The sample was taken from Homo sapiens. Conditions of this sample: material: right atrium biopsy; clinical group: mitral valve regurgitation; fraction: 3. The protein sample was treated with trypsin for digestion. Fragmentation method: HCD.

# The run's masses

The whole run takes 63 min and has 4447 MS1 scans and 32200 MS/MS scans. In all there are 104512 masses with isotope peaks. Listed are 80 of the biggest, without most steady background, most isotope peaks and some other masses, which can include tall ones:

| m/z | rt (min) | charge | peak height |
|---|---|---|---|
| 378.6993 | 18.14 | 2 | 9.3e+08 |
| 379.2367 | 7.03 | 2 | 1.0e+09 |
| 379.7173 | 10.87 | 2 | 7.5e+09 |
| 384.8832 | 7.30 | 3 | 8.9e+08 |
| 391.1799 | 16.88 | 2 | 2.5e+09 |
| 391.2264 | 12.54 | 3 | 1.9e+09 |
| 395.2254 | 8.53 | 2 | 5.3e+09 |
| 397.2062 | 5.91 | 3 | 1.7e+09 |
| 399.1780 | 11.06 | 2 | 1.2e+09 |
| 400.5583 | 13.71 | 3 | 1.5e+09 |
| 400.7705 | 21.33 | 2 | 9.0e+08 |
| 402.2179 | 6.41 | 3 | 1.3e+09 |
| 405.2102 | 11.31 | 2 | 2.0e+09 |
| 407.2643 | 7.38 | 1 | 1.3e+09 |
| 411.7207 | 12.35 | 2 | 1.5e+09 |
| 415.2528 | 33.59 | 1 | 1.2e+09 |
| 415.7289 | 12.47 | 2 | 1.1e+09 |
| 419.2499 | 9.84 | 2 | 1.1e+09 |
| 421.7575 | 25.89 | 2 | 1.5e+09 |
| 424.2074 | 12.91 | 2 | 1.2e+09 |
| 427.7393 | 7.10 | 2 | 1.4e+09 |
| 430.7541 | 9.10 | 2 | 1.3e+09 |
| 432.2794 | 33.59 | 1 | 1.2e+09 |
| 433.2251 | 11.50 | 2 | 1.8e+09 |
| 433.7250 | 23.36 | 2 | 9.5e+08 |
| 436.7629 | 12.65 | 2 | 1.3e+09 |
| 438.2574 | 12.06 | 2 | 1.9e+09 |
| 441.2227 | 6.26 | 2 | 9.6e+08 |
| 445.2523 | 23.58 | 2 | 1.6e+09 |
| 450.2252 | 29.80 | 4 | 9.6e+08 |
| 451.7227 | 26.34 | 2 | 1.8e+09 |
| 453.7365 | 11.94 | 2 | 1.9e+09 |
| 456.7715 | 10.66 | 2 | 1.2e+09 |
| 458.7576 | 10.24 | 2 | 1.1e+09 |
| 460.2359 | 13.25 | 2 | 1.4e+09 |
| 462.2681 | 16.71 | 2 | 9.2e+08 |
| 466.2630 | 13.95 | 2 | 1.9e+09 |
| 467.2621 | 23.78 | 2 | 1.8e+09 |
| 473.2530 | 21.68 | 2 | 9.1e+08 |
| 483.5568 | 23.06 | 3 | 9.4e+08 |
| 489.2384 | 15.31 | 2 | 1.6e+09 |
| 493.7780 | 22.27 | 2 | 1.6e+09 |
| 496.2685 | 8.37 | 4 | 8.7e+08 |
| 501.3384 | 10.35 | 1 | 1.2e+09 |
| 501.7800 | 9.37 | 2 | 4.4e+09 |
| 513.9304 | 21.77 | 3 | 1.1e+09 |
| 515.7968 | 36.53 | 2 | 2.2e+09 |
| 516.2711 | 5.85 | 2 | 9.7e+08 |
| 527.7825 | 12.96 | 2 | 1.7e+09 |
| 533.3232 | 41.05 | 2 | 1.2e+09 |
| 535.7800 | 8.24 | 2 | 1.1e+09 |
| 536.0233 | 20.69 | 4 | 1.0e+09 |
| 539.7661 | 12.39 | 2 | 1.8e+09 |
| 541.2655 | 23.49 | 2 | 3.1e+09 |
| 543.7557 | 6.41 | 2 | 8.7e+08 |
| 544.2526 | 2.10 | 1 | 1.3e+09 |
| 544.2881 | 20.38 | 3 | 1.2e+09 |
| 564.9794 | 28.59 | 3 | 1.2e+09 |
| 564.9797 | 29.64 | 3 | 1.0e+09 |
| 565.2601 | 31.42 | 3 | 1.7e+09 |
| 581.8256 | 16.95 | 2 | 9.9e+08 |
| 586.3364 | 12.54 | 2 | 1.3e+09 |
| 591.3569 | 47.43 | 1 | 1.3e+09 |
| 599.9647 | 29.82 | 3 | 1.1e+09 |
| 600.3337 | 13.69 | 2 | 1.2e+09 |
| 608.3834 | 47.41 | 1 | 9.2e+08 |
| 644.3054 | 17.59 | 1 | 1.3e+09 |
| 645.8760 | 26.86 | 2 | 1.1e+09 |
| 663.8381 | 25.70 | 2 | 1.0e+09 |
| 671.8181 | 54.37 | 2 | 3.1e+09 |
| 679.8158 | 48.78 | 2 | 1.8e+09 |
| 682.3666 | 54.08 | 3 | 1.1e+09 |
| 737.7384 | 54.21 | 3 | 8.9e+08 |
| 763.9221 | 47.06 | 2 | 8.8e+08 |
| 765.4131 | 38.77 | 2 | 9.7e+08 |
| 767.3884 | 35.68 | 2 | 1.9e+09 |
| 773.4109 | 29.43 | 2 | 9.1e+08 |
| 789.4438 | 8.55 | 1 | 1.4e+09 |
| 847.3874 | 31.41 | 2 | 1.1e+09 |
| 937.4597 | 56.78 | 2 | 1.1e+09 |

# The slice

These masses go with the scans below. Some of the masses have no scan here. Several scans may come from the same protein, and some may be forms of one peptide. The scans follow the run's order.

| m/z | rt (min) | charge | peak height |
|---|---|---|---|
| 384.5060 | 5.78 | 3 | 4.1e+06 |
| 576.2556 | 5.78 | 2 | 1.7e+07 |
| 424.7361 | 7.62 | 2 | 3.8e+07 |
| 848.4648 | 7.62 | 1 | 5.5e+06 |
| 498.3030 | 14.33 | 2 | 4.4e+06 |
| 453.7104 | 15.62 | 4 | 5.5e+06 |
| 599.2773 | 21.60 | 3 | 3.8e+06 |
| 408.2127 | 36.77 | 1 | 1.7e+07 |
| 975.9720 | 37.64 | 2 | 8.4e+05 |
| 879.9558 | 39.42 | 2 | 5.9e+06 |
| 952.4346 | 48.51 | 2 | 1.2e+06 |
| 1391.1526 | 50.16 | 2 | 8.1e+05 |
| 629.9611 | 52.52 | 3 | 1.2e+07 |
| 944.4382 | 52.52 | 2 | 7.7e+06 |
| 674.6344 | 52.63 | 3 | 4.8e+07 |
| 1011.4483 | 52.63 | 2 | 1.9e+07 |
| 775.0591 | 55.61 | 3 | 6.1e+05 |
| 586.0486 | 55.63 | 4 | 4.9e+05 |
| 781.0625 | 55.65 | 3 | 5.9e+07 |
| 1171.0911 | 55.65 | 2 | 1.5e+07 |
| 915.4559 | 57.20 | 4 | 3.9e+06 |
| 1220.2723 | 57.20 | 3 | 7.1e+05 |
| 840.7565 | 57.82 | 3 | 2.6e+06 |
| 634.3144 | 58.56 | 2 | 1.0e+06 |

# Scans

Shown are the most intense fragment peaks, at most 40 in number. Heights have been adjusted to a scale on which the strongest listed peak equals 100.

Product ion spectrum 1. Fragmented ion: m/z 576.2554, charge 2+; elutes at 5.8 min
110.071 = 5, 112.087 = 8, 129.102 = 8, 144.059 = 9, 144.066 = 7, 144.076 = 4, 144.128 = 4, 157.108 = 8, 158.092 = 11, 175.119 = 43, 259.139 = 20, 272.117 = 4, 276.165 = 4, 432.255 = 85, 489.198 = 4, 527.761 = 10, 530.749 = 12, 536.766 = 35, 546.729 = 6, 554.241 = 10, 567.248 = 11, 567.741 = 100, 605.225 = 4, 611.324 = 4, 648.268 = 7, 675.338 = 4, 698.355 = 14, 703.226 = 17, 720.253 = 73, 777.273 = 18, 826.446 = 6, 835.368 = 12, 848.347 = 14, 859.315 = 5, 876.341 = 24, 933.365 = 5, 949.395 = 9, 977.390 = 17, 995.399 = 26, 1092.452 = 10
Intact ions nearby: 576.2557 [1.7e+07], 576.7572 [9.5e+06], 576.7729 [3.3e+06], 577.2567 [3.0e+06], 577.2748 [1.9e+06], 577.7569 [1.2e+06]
Putative IDs:
1. RC(+57.02)C(+57.02)QDGVTR (99%)
Source protein: Complement C4-B (C4B, P0C0L5) (or a close relative)
Ions assigned:
112.087	imm R-NH3
157.108	y_1-H2O
158.092	y_1-NH3
175.119	y_1
259.139	y_2-NH3
276.165	y_2
432.255	y_4
489.198	b_8++
567.248	prec-H2O++
567.741	prec-NH3++
605.225	b_4
675.338	y_6
703.226	b_5-NH3
720.253	b_5
777.273	b_6
835.368	y_7
848.347	a_7
859.315	b_7-NH3
876.341	b_7
949.395	a_8
977.390	b_8
995.399	y_8

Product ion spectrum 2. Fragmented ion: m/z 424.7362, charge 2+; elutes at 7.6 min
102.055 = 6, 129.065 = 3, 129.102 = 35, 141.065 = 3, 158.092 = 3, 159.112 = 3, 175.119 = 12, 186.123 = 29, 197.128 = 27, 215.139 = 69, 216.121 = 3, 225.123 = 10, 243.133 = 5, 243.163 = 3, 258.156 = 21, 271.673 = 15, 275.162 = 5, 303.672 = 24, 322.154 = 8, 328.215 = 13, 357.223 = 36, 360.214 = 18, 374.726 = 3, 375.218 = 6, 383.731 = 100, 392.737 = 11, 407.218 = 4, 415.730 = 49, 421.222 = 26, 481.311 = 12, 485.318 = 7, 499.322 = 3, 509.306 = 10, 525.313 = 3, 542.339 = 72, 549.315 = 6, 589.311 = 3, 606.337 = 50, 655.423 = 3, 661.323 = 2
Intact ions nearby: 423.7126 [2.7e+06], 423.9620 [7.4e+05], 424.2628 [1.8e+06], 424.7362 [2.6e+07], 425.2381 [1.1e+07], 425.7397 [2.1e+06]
Putative IDs:
1. ELGKVM(+15.99)R (99%)
Source protein: Troponin C, slow skeletal and cardiac muscles (TNNC1, P63316)
Ions assigned:
102.055	a_1
158.092	y_1-NH3
175.119	y_1
186.123	internal GK
215.139	a_2
225.123	b_2-H2O
243.133	b_2
243.163	y_4-CH4SO++
258.156	y_2-CH4SO
271.673	y_5-CH4SO++
275.162	y_4++
303.672	y_5++
322.154	y_2
328.215	y_6-CH4SO++
357.223	y_3-CH4SO
360.214	y_6++
392.737	prec-CH4SO++
415.730	prec-H2O++
421.222	y_3
485.318	y_4-CH4SO
509.306	b_5-H2O
542.339	y_5-CH4SO
549.315	y_4
589.311	y_5-NH3
606.337	y_5
655.423	y_6-CH4SO

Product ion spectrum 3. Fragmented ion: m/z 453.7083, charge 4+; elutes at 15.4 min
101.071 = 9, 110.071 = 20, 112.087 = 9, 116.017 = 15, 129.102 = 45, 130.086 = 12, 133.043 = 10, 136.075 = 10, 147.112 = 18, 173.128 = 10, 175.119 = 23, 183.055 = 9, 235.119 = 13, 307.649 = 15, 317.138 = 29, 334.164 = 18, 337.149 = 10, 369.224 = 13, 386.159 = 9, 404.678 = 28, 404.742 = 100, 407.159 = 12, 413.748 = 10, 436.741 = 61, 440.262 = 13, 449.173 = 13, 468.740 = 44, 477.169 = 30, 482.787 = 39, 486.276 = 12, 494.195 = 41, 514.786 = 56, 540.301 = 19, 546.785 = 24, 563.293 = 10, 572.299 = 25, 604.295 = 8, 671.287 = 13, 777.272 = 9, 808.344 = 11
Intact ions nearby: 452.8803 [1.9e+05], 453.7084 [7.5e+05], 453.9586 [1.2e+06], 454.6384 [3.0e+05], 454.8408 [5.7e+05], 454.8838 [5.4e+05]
Putative IDs:
1. RC(+57.02)C(+57.02)QDGVTRLPM(+15.99)M(+15.99)R (99%)
Source protein: Complement C4-B (C4B, P0C0L5) (or a close relative)
Ions assigned:
101.071	imm Q
112.087	imm R-NH3
133.043	imm C(cam)
175.119	y_1
317.138	b_2
436.741	y_7-CH4SO++
449.173	a_3
468.740	y_7++
477.169	b_3
514.786	y_9-CH4SO++
546.785	y_9++
572.299	y_10-CH4SO++
604.295	y_10++
777.272	b_6

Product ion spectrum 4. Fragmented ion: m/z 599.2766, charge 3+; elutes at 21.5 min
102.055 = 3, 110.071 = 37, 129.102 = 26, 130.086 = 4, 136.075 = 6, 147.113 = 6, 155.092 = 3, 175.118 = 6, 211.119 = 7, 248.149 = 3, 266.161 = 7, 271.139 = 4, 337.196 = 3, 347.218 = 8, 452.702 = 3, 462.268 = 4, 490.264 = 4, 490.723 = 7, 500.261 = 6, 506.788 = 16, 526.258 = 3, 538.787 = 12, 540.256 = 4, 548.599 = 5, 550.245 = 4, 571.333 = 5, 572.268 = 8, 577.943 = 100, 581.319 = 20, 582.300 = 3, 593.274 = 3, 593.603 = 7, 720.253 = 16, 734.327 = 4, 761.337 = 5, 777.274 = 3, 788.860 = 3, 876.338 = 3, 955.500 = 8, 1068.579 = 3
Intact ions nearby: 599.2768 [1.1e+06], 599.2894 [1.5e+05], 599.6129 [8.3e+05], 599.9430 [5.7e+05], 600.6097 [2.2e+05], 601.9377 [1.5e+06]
Putative IDs:
1. RC(+57.02)C(+57.02)QDGVTRLPM(+15.99)MR (50%)
2. RC(+57.02)C(+57.02)QDGVTRLPMM(+15.99)R (40%)
The fragments leave the site open.
Source protein: Complement C4-B (C4B, P0C0L5) (or a close relative)
Ions assigned under the best match:
175.118	y_1
506.788	y_9-CH4SO++
538.787	y_9++
550.245	y_4
577.943	prec-CH4SO+++
593.274	prec-H2O+++
593.603	prec-NH3+++
720.253	b_5
777.274	b_6
876.338	b_7

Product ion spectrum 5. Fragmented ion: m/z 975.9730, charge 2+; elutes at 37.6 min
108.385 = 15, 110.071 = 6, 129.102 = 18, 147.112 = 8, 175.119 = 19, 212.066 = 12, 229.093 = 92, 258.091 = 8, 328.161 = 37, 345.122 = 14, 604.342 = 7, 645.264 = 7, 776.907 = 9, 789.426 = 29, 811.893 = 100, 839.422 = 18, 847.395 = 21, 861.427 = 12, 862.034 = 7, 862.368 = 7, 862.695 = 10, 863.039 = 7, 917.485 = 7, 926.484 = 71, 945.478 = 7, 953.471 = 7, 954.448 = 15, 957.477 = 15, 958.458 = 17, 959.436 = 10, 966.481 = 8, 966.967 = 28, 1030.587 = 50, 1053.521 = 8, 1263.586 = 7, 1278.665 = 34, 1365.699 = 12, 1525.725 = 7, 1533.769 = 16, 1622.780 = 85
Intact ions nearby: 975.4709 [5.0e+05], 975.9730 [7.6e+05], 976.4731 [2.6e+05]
Putative IDs:
1. NNVPC(+57.02)SPKVDFTLSSER with an M+1 precursor (99%)
Source protein: Complement C4-B (C4B, P0C0L5) (or a close relative)
Ions assigned:
175.119	y_1
212.066	b_2-NH3
229.093	b_2
258.091	internal PC(+57.02)
328.161	b_3
345.122	internal PC(+57.02)S
811.893	y_14++
839.422	y_7
861.427	y_15++
954.448	y_8
1053.521	y_9
1278.665	y_11
1365.699	y_12
1525.725	y_13
1622.780	y_14

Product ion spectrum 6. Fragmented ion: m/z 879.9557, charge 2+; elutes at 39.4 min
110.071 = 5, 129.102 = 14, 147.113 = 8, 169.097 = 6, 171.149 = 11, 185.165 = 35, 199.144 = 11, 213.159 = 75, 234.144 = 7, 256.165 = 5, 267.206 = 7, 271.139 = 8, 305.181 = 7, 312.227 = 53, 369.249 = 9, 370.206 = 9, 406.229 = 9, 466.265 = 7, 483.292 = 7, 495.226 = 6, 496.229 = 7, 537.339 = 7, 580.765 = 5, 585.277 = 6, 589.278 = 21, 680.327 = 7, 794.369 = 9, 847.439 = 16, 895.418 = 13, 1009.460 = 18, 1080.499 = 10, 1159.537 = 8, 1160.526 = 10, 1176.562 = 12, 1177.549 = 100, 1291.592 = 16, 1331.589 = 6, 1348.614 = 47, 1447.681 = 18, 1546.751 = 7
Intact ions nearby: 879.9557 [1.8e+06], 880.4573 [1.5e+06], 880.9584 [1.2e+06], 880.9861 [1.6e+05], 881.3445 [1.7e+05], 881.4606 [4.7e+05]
Putative IDs: no reliable match

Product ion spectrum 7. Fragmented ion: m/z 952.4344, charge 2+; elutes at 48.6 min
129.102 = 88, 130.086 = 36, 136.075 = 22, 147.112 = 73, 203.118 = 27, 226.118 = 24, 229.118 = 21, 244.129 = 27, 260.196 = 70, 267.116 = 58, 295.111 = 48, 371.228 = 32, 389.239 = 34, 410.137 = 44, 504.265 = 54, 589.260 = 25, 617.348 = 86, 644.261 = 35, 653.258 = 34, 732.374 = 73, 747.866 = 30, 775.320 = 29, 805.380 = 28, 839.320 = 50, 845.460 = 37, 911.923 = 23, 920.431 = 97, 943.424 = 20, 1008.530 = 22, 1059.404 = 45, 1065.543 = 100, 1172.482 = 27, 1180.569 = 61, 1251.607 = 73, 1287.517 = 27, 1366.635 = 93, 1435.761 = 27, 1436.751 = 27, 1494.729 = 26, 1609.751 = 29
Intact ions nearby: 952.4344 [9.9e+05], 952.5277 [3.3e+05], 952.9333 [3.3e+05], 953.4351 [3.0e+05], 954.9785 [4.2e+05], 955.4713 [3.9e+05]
Putative IDs:
1. M(+15.99)FDKN(+0.98)ADGYIDLDELK (99%)
Source protein: Troponin C, slow skeletal and cardiac muscles (TNNC1, P63316)
Ions assigned:
129.102	y_1-H2O
130.086	y_1-NH3
136.075	imm Y
147.112	y_1
229.118	internal ID
244.129	internal DK
260.196	y_2
267.116	a_2
295.111	b_2
371.228	y_3-H2O
389.239	y_3
410.137	b_3
504.265	y_4
589.260	b_5-CH4SO
617.348	y_5
644.261	b_11++
653.258	b_5
732.374	y_6
747.866	y_13++
775.320	b_7-CH4SO
805.380	y_14++
839.320	b_7
845.460	y_7
920.431	prec-CH4SO++
943.424	prec-H2O++
1008.530	y_8
1059.404	b_9
1065.543	y_9
1172.482	b_10
1180.569	y_10
1251.607	y_11
1287.517	b_11
1366.635	y_12
1494.729	y_13
1609.751	y_14

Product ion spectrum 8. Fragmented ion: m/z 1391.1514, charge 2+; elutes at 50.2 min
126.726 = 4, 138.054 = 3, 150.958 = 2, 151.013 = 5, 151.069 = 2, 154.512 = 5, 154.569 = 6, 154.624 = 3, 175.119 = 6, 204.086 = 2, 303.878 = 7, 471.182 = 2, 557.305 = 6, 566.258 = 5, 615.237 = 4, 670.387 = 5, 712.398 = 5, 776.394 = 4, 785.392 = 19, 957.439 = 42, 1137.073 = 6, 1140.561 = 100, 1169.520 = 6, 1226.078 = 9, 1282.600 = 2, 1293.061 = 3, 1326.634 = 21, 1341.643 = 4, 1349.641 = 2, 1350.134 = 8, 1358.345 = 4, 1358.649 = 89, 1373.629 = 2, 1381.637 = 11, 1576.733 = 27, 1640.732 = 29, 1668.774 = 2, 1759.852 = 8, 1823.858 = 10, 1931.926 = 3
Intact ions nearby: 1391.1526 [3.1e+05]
Putative IDs:
1. GRTLEIPGNSDPNM(+15.99)IPDGDFNSYVR with an M+1 precursor (90%)
Source protein: Complement C4-B (C4B, P0C0L5) (or a close relative)
Ions assigned:
175.119	y_1
471.182	internal PGNSD
557.305	b_5
670.387	b_6
785.392	y_6
957.439	y_8
1140.561	b_11
1169.520	y_10
1282.600	y_11
1358.649	prec-CH4SO++
1381.637	prec-H2O++
1576.733	y_14-CH4SO
1640.732	y_14
1759.852	b_17-CH4SO
1823.858	b_17

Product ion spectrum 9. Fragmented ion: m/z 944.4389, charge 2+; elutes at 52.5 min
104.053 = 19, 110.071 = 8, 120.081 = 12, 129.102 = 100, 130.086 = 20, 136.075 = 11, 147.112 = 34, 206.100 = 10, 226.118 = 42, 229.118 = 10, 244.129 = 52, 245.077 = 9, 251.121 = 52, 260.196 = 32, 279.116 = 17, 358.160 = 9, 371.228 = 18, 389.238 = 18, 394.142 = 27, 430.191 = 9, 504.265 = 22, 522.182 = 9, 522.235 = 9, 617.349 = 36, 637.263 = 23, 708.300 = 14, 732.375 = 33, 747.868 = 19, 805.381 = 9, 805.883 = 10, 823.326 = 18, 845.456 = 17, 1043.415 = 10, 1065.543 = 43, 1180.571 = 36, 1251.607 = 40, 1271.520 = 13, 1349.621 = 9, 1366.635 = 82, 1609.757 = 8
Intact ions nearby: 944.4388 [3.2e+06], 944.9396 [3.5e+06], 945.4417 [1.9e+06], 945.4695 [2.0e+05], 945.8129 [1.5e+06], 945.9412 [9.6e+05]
Against scan 7, the neutral mass is about 15.99 Da lighter. Recurring here: that scan's y_7, y_9, y_10, y_11, y_12, y_13++, y_14 and y_14++. Moved by the same mass: scan 7's b_2 to 279.116, b_3 to 394.142, b_5 to 637.263, b_7 to 823.326, b_9 to 1043.415.
Putative IDs:
1. MFDKN(+0.98)ADGYIDLDELK (99%)
Source protein: Troponin C, slow skeletal and cardiac muscles (TNNC1, P63316)
Ions assigned:
104.053	imm M
120.081	imm F
129.102	y_1-H2O
130.086	y_1-NH3
136.075	imm Y
147.112	y_1
229.118	internal ID
244.129	internal DK
245.077	internal DE
251.121	a_2
260.196	y_2
279.116	b_2
358.160	internal LDE
371.228	y_3-H2O
389.238	y_3
394.142	b_3
430.191	internal DKN(+0.98)A
504.265	y_4
522.235	b_4
617.349	y_5
637.263	b_5
708.300	b_6
732.375	y_6
747.868	y_13++
805.381	y_14++
805.883	y_14++ 13C
823.326	b_7
845.456	y_7
1043.415	b_9
1065.543	y_9
1180.571	y_10
1251.607	y_11
1271.520	b_11
1366.635	y_12
1609.757	y_14

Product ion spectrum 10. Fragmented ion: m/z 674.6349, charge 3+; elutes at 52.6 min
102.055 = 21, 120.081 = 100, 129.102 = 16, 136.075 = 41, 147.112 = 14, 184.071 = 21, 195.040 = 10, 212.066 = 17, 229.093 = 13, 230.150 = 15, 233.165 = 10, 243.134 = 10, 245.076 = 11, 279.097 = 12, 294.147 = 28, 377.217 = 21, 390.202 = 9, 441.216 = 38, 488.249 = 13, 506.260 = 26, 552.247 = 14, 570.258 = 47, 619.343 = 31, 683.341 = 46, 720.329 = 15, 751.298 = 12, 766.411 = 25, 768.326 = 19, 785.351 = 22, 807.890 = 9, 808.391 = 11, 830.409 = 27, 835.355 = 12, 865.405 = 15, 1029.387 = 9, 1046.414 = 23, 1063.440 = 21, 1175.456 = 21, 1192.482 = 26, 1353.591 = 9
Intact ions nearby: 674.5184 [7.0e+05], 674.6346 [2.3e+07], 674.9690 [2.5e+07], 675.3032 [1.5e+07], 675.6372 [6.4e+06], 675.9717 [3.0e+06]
Putative IDs:
1. NNDGRIDYDEFLEFM(+15.99)K (99%)
Source protein: Troponin C, slow skeletal and cardiac muscles (TNNC1, P63316)
Ions assigned:
102.055	imm E
120.081	imm F
129.102	y_1-H2O
136.075	imm Y
147.112	y_1
212.066	b_2-NH3
229.093	b_2
230.150	y_2-CH4SO
243.134	internal LE
245.076	internal DE
279.097	internal DY
294.147	y_2
377.217	y_3-CH4SO
390.202	internal EFL
441.216	y_3
506.260	y_4-CH4SO
552.247	y_4-H2O
570.258	y_4
619.343	y_5-CH4SO
683.341	y_5
766.411	y_6-CH4SO
768.326	b_7-NH3
785.351	b_7
830.409	y_6
1046.414	b_9-NH3
1063.440	b_9
1175.456	b_10-NH3
1192.482	b_10

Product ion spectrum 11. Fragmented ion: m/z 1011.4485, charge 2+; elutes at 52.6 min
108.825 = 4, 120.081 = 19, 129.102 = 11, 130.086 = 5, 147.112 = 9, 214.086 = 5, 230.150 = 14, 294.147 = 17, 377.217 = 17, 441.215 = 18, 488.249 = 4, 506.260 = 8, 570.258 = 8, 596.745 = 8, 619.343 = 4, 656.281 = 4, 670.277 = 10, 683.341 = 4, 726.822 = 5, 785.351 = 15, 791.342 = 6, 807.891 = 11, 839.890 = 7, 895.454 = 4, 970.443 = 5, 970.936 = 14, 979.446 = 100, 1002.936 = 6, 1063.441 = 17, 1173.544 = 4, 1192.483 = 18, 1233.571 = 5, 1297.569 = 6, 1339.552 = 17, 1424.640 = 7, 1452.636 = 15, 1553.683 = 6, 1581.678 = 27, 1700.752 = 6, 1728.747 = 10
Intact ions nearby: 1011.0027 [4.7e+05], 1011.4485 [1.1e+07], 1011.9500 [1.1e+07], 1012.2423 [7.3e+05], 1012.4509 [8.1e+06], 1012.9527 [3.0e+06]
The same neutral mass as scan 10, at another charge and at about the same time. The peaks in common include that scan's b_7, b_9, b_10, y_1, y_2, y_3, y_4 and y_5.
Putative IDs:
1. NNDGRIDYDEFLEFM(+15.99)K (99%)
Source protein: Troponin C, slow skeletal and cardiac muscles (TNNC1, P63316)
Ions assigned:
120.081	imm F
129.102	y_1-H2O
130.086	y_1-NH3
147.112	y_1
230.150	y_2-CH4SO
294.147	y_2
377.217	y_3-CH4SO
441.215	y_3
506.260	y_4-CH4SO
570.258	y_4
596.745	b_10++
619.343	y_5-CH4SO
670.277	b_11++
683.341	y_5
726.822	b_12++
785.351	b_7
791.342	b_13++
807.891	y_13-CH4SO++
839.890	y_13++
895.454	y_7-CH4SO
979.446	prec-CH4SO++
1002.936	prec-NH3++
1063.441	b_9
1173.544	y_9-CH4SO
1192.483	b_10
1339.552	b_11
1424.640	a_12
1452.636	b_12
1553.683	a_13
1581.678	b_13
1700.752	a_14
1728.747	b_14

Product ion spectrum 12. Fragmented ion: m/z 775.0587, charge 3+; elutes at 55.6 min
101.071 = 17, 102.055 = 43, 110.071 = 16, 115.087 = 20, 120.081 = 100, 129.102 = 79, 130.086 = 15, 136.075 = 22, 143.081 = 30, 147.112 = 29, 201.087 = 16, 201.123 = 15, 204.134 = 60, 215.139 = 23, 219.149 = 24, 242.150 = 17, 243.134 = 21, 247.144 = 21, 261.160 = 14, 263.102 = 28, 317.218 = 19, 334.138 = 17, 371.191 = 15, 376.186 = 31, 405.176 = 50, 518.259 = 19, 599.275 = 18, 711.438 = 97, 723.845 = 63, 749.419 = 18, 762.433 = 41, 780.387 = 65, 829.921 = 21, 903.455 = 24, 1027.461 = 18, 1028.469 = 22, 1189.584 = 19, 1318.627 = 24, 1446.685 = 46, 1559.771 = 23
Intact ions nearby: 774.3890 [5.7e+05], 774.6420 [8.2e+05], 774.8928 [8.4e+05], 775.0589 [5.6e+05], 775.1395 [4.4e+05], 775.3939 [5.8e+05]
Putative IDs:
1. AAFDIFVLGAED(-18.01)GC(+57.02)ISTKELGK (85%)
Source protein: Troponin C, slow skeletal and cardiac muscles (TNNC1, P63316)
Ions assigned:
102.055	imm E
115.087	a_2
120.081	imm F
129.102	y_1-H2O
130.086	y_1-NH3
143.081	b_2
147.112	y_1
201.087	internal AE
201.123	internal IS
204.134	y_2
215.139	internal EL-CO
219.149	internal FV-CO
242.150	internal LGA
243.134	internal EL
247.144	internal FV
261.160	internal IF
263.102	internal FD
317.218	y_3
334.138	internal AFD
371.191	internal LGAE
376.186	internal FDI
405.176	b_4
518.259	b_5
723.845	y_14++
762.433	y_7
780.387	y_15++
829.921	y_16++
903.455	y_17++
1189.584	y_11
1318.627	y_12
1446.685	y_14
1559.771	y_15

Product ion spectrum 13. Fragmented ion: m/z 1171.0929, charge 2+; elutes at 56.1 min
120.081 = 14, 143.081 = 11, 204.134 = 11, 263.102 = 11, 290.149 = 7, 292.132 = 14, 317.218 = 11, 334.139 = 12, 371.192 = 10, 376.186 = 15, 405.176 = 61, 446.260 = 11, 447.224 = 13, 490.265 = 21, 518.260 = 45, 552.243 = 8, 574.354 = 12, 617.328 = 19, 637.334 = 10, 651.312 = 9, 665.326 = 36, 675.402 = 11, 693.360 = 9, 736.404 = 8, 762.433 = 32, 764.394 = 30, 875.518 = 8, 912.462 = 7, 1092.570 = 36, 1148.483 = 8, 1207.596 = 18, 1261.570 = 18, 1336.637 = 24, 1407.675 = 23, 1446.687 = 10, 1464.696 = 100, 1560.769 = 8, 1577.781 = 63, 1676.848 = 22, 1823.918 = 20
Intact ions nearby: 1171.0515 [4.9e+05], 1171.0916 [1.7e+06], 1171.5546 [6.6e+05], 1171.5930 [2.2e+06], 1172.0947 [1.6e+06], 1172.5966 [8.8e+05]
Compared with scan 12, this peptide measures about 18.02 Da heavier. Recurring here: that scan's b_2, b_4, b_5, y_2, y_3 and y_7. Moved by the same mass, divided by the ion's charge: that scan's y_11 to 1207.596, y_12 to 1336.637, y_14 to 1464.696, y_15 to 1577.781, y_17++ to 912.462.
Putative IDs:
1. AAFDIFVLGAEDGC(+57.02)ISTKELGK (99%)
Source protein: Troponin C, slow skeletal and cardiac muscles (TNNC1, P63316)
Ions assigned:
120.081	imm F
143.081	b_2
204.134	y_2
263.102	internal FD
290.149	b_3
317.218	y_3
334.139	internal AFD
371.192	internal LGAE
376.186	internal FDI
405.176	b_4
446.260	y_4
447.224	internal AFDI
490.265	a_5
518.260	b_5
574.354	y_5
637.334	a_6
665.326	b_6
675.402	y_6
736.404	a_7
762.433	y_7
764.394	b_7
875.518	y_8
912.462	y_17++
1092.570	y_10
1207.596	y_11
1336.637	y_12
1407.675	y_13
1446.687	y_14-H2O
1464.696	y_14
1577.781	y_15
1676.848	y_16
1823.918	y_17

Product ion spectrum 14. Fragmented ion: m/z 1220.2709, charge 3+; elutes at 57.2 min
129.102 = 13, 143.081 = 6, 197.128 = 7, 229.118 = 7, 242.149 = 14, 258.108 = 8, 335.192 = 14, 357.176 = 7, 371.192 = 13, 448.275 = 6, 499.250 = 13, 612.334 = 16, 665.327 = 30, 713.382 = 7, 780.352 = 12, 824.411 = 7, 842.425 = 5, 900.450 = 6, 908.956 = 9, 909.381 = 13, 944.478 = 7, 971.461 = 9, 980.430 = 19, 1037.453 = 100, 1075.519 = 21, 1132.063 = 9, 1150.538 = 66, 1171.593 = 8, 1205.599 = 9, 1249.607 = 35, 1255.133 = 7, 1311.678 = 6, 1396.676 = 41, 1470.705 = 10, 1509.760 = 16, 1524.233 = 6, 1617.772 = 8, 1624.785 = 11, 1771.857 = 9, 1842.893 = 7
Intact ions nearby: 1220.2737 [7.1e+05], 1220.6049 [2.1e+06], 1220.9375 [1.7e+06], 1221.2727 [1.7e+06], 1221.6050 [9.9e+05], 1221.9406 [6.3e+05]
Putative IDs:
1. AAVEQLTEEQKNEFKAAFDIFVLGAEDGC(+57.02)ISTK (99%)
Source protein: Troponin C, slow skeletal and cardiac muscles (TNNC1, P63316)
Ions assigned:
129.102	y_1-H2O
143.081	b_2
229.118	internal VE
242.149	b_3
258.108	internal EQ
335.192	y_3
357.176	internal VEQ
371.192	b_4
448.275	y_4
499.250	b_5
612.334	b_6
665.327	y_6
713.382	b_7
780.352	y_7
824.411	b_8-H2O
842.425	b_8
900.450	b_16-NH3++
908.956	b_16++
944.478	b_17++
971.461	b_9
980.430	y_9
1037.453	y_10
1075.519	b_19++
1132.063	b_20++
1150.538	y_11
1205.599	b_21++
1249.607	y_12
1255.133	b_22++
1311.678	b_23++
1396.676	y_13
1470.705	b_13
1509.760	y_14
1524.233	y_27++
1617.772	b_14
1624.785	y_15
1771.857	y_16
1842.893	y_17

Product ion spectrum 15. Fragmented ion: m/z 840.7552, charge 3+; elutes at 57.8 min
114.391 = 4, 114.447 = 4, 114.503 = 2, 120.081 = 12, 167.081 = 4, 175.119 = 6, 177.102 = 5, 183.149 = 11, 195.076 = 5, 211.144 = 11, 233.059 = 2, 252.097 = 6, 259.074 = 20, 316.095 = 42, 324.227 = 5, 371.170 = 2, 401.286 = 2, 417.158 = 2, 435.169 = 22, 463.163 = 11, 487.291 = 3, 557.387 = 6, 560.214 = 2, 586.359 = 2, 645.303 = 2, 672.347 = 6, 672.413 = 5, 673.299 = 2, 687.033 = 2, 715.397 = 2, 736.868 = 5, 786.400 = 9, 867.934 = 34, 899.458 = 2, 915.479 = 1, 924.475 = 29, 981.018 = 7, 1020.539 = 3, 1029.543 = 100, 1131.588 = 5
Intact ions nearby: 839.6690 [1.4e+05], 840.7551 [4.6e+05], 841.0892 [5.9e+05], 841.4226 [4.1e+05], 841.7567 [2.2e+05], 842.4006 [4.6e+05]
Putative IDs:
1. (-17.03)-QM(+15.99)GFPLIYVEAEQVEDDRLLR (99%)
Source protein: Puromycin-sensitive aminopeptidase (NPEPPS, P55786)
Ions assigned:
120.081	imm F
175.119	y_1
183.149	internal PL-CO
195.076	b_2-CH4SO
211.144	internal PL
252.097	b_3-CH4SO
259.074	b_2
316.095	b_3
324.227	internal PLI
401.286	y_3
435.169	a_4
463.163	b_4
487.291	internal PLIY
557.387	y_4
560.214	b_5
586.359	internal PLIYV
645.303	a_6
672.347	y_11++
672.413	y_5
673.299	b_6
715.397	internal PLIYVE
736.868	y_12++
867.934	y_14++
899.458	y_7-NH3
924.475	y_15++
981.018	y_16++
1020.539	y_17-H2O++
1029.543	y_17++
1131.588	y_19++

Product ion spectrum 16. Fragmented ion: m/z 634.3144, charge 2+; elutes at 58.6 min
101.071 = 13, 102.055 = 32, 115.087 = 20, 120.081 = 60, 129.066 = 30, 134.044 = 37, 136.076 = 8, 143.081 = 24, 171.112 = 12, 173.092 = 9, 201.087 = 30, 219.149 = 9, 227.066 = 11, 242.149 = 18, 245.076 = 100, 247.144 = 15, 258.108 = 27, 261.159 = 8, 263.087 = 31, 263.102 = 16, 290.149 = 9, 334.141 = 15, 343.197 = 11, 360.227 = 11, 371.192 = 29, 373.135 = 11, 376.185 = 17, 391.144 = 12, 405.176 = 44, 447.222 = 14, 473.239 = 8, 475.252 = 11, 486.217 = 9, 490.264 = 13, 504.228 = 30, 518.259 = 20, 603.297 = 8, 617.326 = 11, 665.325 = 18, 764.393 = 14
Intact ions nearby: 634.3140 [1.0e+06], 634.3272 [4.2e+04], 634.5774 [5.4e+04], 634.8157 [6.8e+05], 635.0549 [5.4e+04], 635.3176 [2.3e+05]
Against scan 13, this peptide measures about 1073.56 Da lighter. Recurring here: that scan's b_2, b_3, b_4, b_5, b_6 and b_7. Moved by the same mass: that scan's y_11 to 134.044 (y_1 here), y_12 to 263.087 (y_2 here), y_14 to 391.144 (y_4 here), y_15 to 504.228 (y_5 here), y_16 to 603.297 (y_6 here).
Putative IDs:
1. AAFDIFVLGAED (99%)
Source protein: Troponin C, slow skeletal and cardiac muscles (TNNC1, P63316)
Ions assigned:
101.071	internal GA-CO
102.055	imm E
115.087	a_2
120.081	imm F
129.066	internal GA
134.044	y_1
143.081	b_2
171.112	internal LG
173.092	internal AE-CO
201.087	internal AE
219.149	internal FV-CO
242.149	internal LGA
245.076	y_2-H2O
247.144	internal FV
258.108	internal GAE
261.159	internal IF
263.087	y_2
263.102	internal FD
290.149	b_3
334.141	internal AFD
360.227	internal IFV
371.192	internal LGAE
373.135	y_4-H2O
376.185	internal FDI
391.144	y_4
405.176	b_4
447.222	internal AFDI
475.252	internal DIFV
486.217	y_5-H2O
490.264	a_5
504.228	y_5
518.259	b_5
603.297	y_6
665.325	b_6
764.393	b_7

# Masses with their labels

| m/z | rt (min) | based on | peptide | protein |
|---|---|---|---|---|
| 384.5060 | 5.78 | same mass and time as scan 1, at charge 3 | RC(+57.02)C(+57.02)QDGVTR | C4B (or a close relative) |
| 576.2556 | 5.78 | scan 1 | RC(+57.02)C(+57.02)QDGVTR | C4B (or a close relative) |
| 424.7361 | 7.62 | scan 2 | ELGKVM(+15.99)R | TNNC1 |
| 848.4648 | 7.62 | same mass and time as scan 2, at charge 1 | ELGKVM(+15.99)R | TNNC1 |
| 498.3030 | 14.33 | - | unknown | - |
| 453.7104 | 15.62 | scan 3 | RC(+57.02)C(+57.02)QDGVTRLPM(+15.99)M(+15.99)R | C4B (or a close relative) |
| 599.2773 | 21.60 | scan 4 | RC(+57.02)C(+57.02)QDGVTRLPM(+15.99)MR (site uncertain) | C4B (or a close relative) |
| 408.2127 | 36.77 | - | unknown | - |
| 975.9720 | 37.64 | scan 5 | NNVPC(+57.02)SPKVDFTLSSER with an M+1 precursor | C4B (or a close relative) |
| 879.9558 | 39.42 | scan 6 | unknown | - |
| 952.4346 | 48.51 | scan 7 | M(+15.99)FDKN(+0.98)ADGYIDLDELK | TNNC1 |
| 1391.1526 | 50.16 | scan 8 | GRTLEIPGNSDPNM(+15.99)IPDGDFNSYVR with an M+1 precursor | C4B (or a close relative) |
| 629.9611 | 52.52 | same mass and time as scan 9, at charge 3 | MFDKN(+0.98)ADGYIDLDELK | TNNC1 |
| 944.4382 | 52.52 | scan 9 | MFDKN(+0.98)ADGYIDLDELK | TNNC1 |
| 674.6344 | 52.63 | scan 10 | NNDGRIDYDEFLEFM(+15.99)K | TNNC1 |
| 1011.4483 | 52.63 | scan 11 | NNDGRIDYDEFLEFM(+15.99)K | TNNC1 |
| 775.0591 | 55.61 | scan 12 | AAFDIFVLGAED(-18.01)GC(+57.02)ISTKELGK | TNNC1 |
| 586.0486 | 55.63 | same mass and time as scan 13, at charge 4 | AAFDIFVLGAEDGC(+57.02)ISTKELGK | TNNC1 |
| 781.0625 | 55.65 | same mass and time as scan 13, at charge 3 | AAFDIFVLGAEDGC(+57.02)ISTKELGK | TNNC1 |
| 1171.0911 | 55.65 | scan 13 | AAFDIFVLGAEDGC(+57.02)ISTKELGK | TNNC1 |
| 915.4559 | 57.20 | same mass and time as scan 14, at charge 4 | AAVEQLTEEQKNEFKAAFDIFVLGAEDGC(+57.02)ISTK | TNNC1 |
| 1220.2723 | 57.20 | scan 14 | AAVEQLTEEQKNEFKAAFDIFVLGAEDGC(+57.02)ISTK | TNNC1 |
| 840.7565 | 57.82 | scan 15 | (-17.03)-QM(+15.99)GFPLIYVEAEQVEDDRLLR | NPEPPS |
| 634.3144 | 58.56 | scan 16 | AAFDIFVLGAED | TNNC1 |

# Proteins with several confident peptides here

- Scans 1, 3, 4, 5 and 8: 4 peptides of Complement C4-B (C4B, P0C0L5). These scans cover residues 64-80, 701-714 and 955-979 of its 1744 residues. Each could also come from a close relative.
- Scans 2, 7, 9, 10, 11, 12, 13, 14 and 16: 6 peptides of Troponin C, slow skeletal and cardiac muscles (TNNC1, P63316). These scans cover residues 7-46, 103-118 and 143-158 of its 161 residues.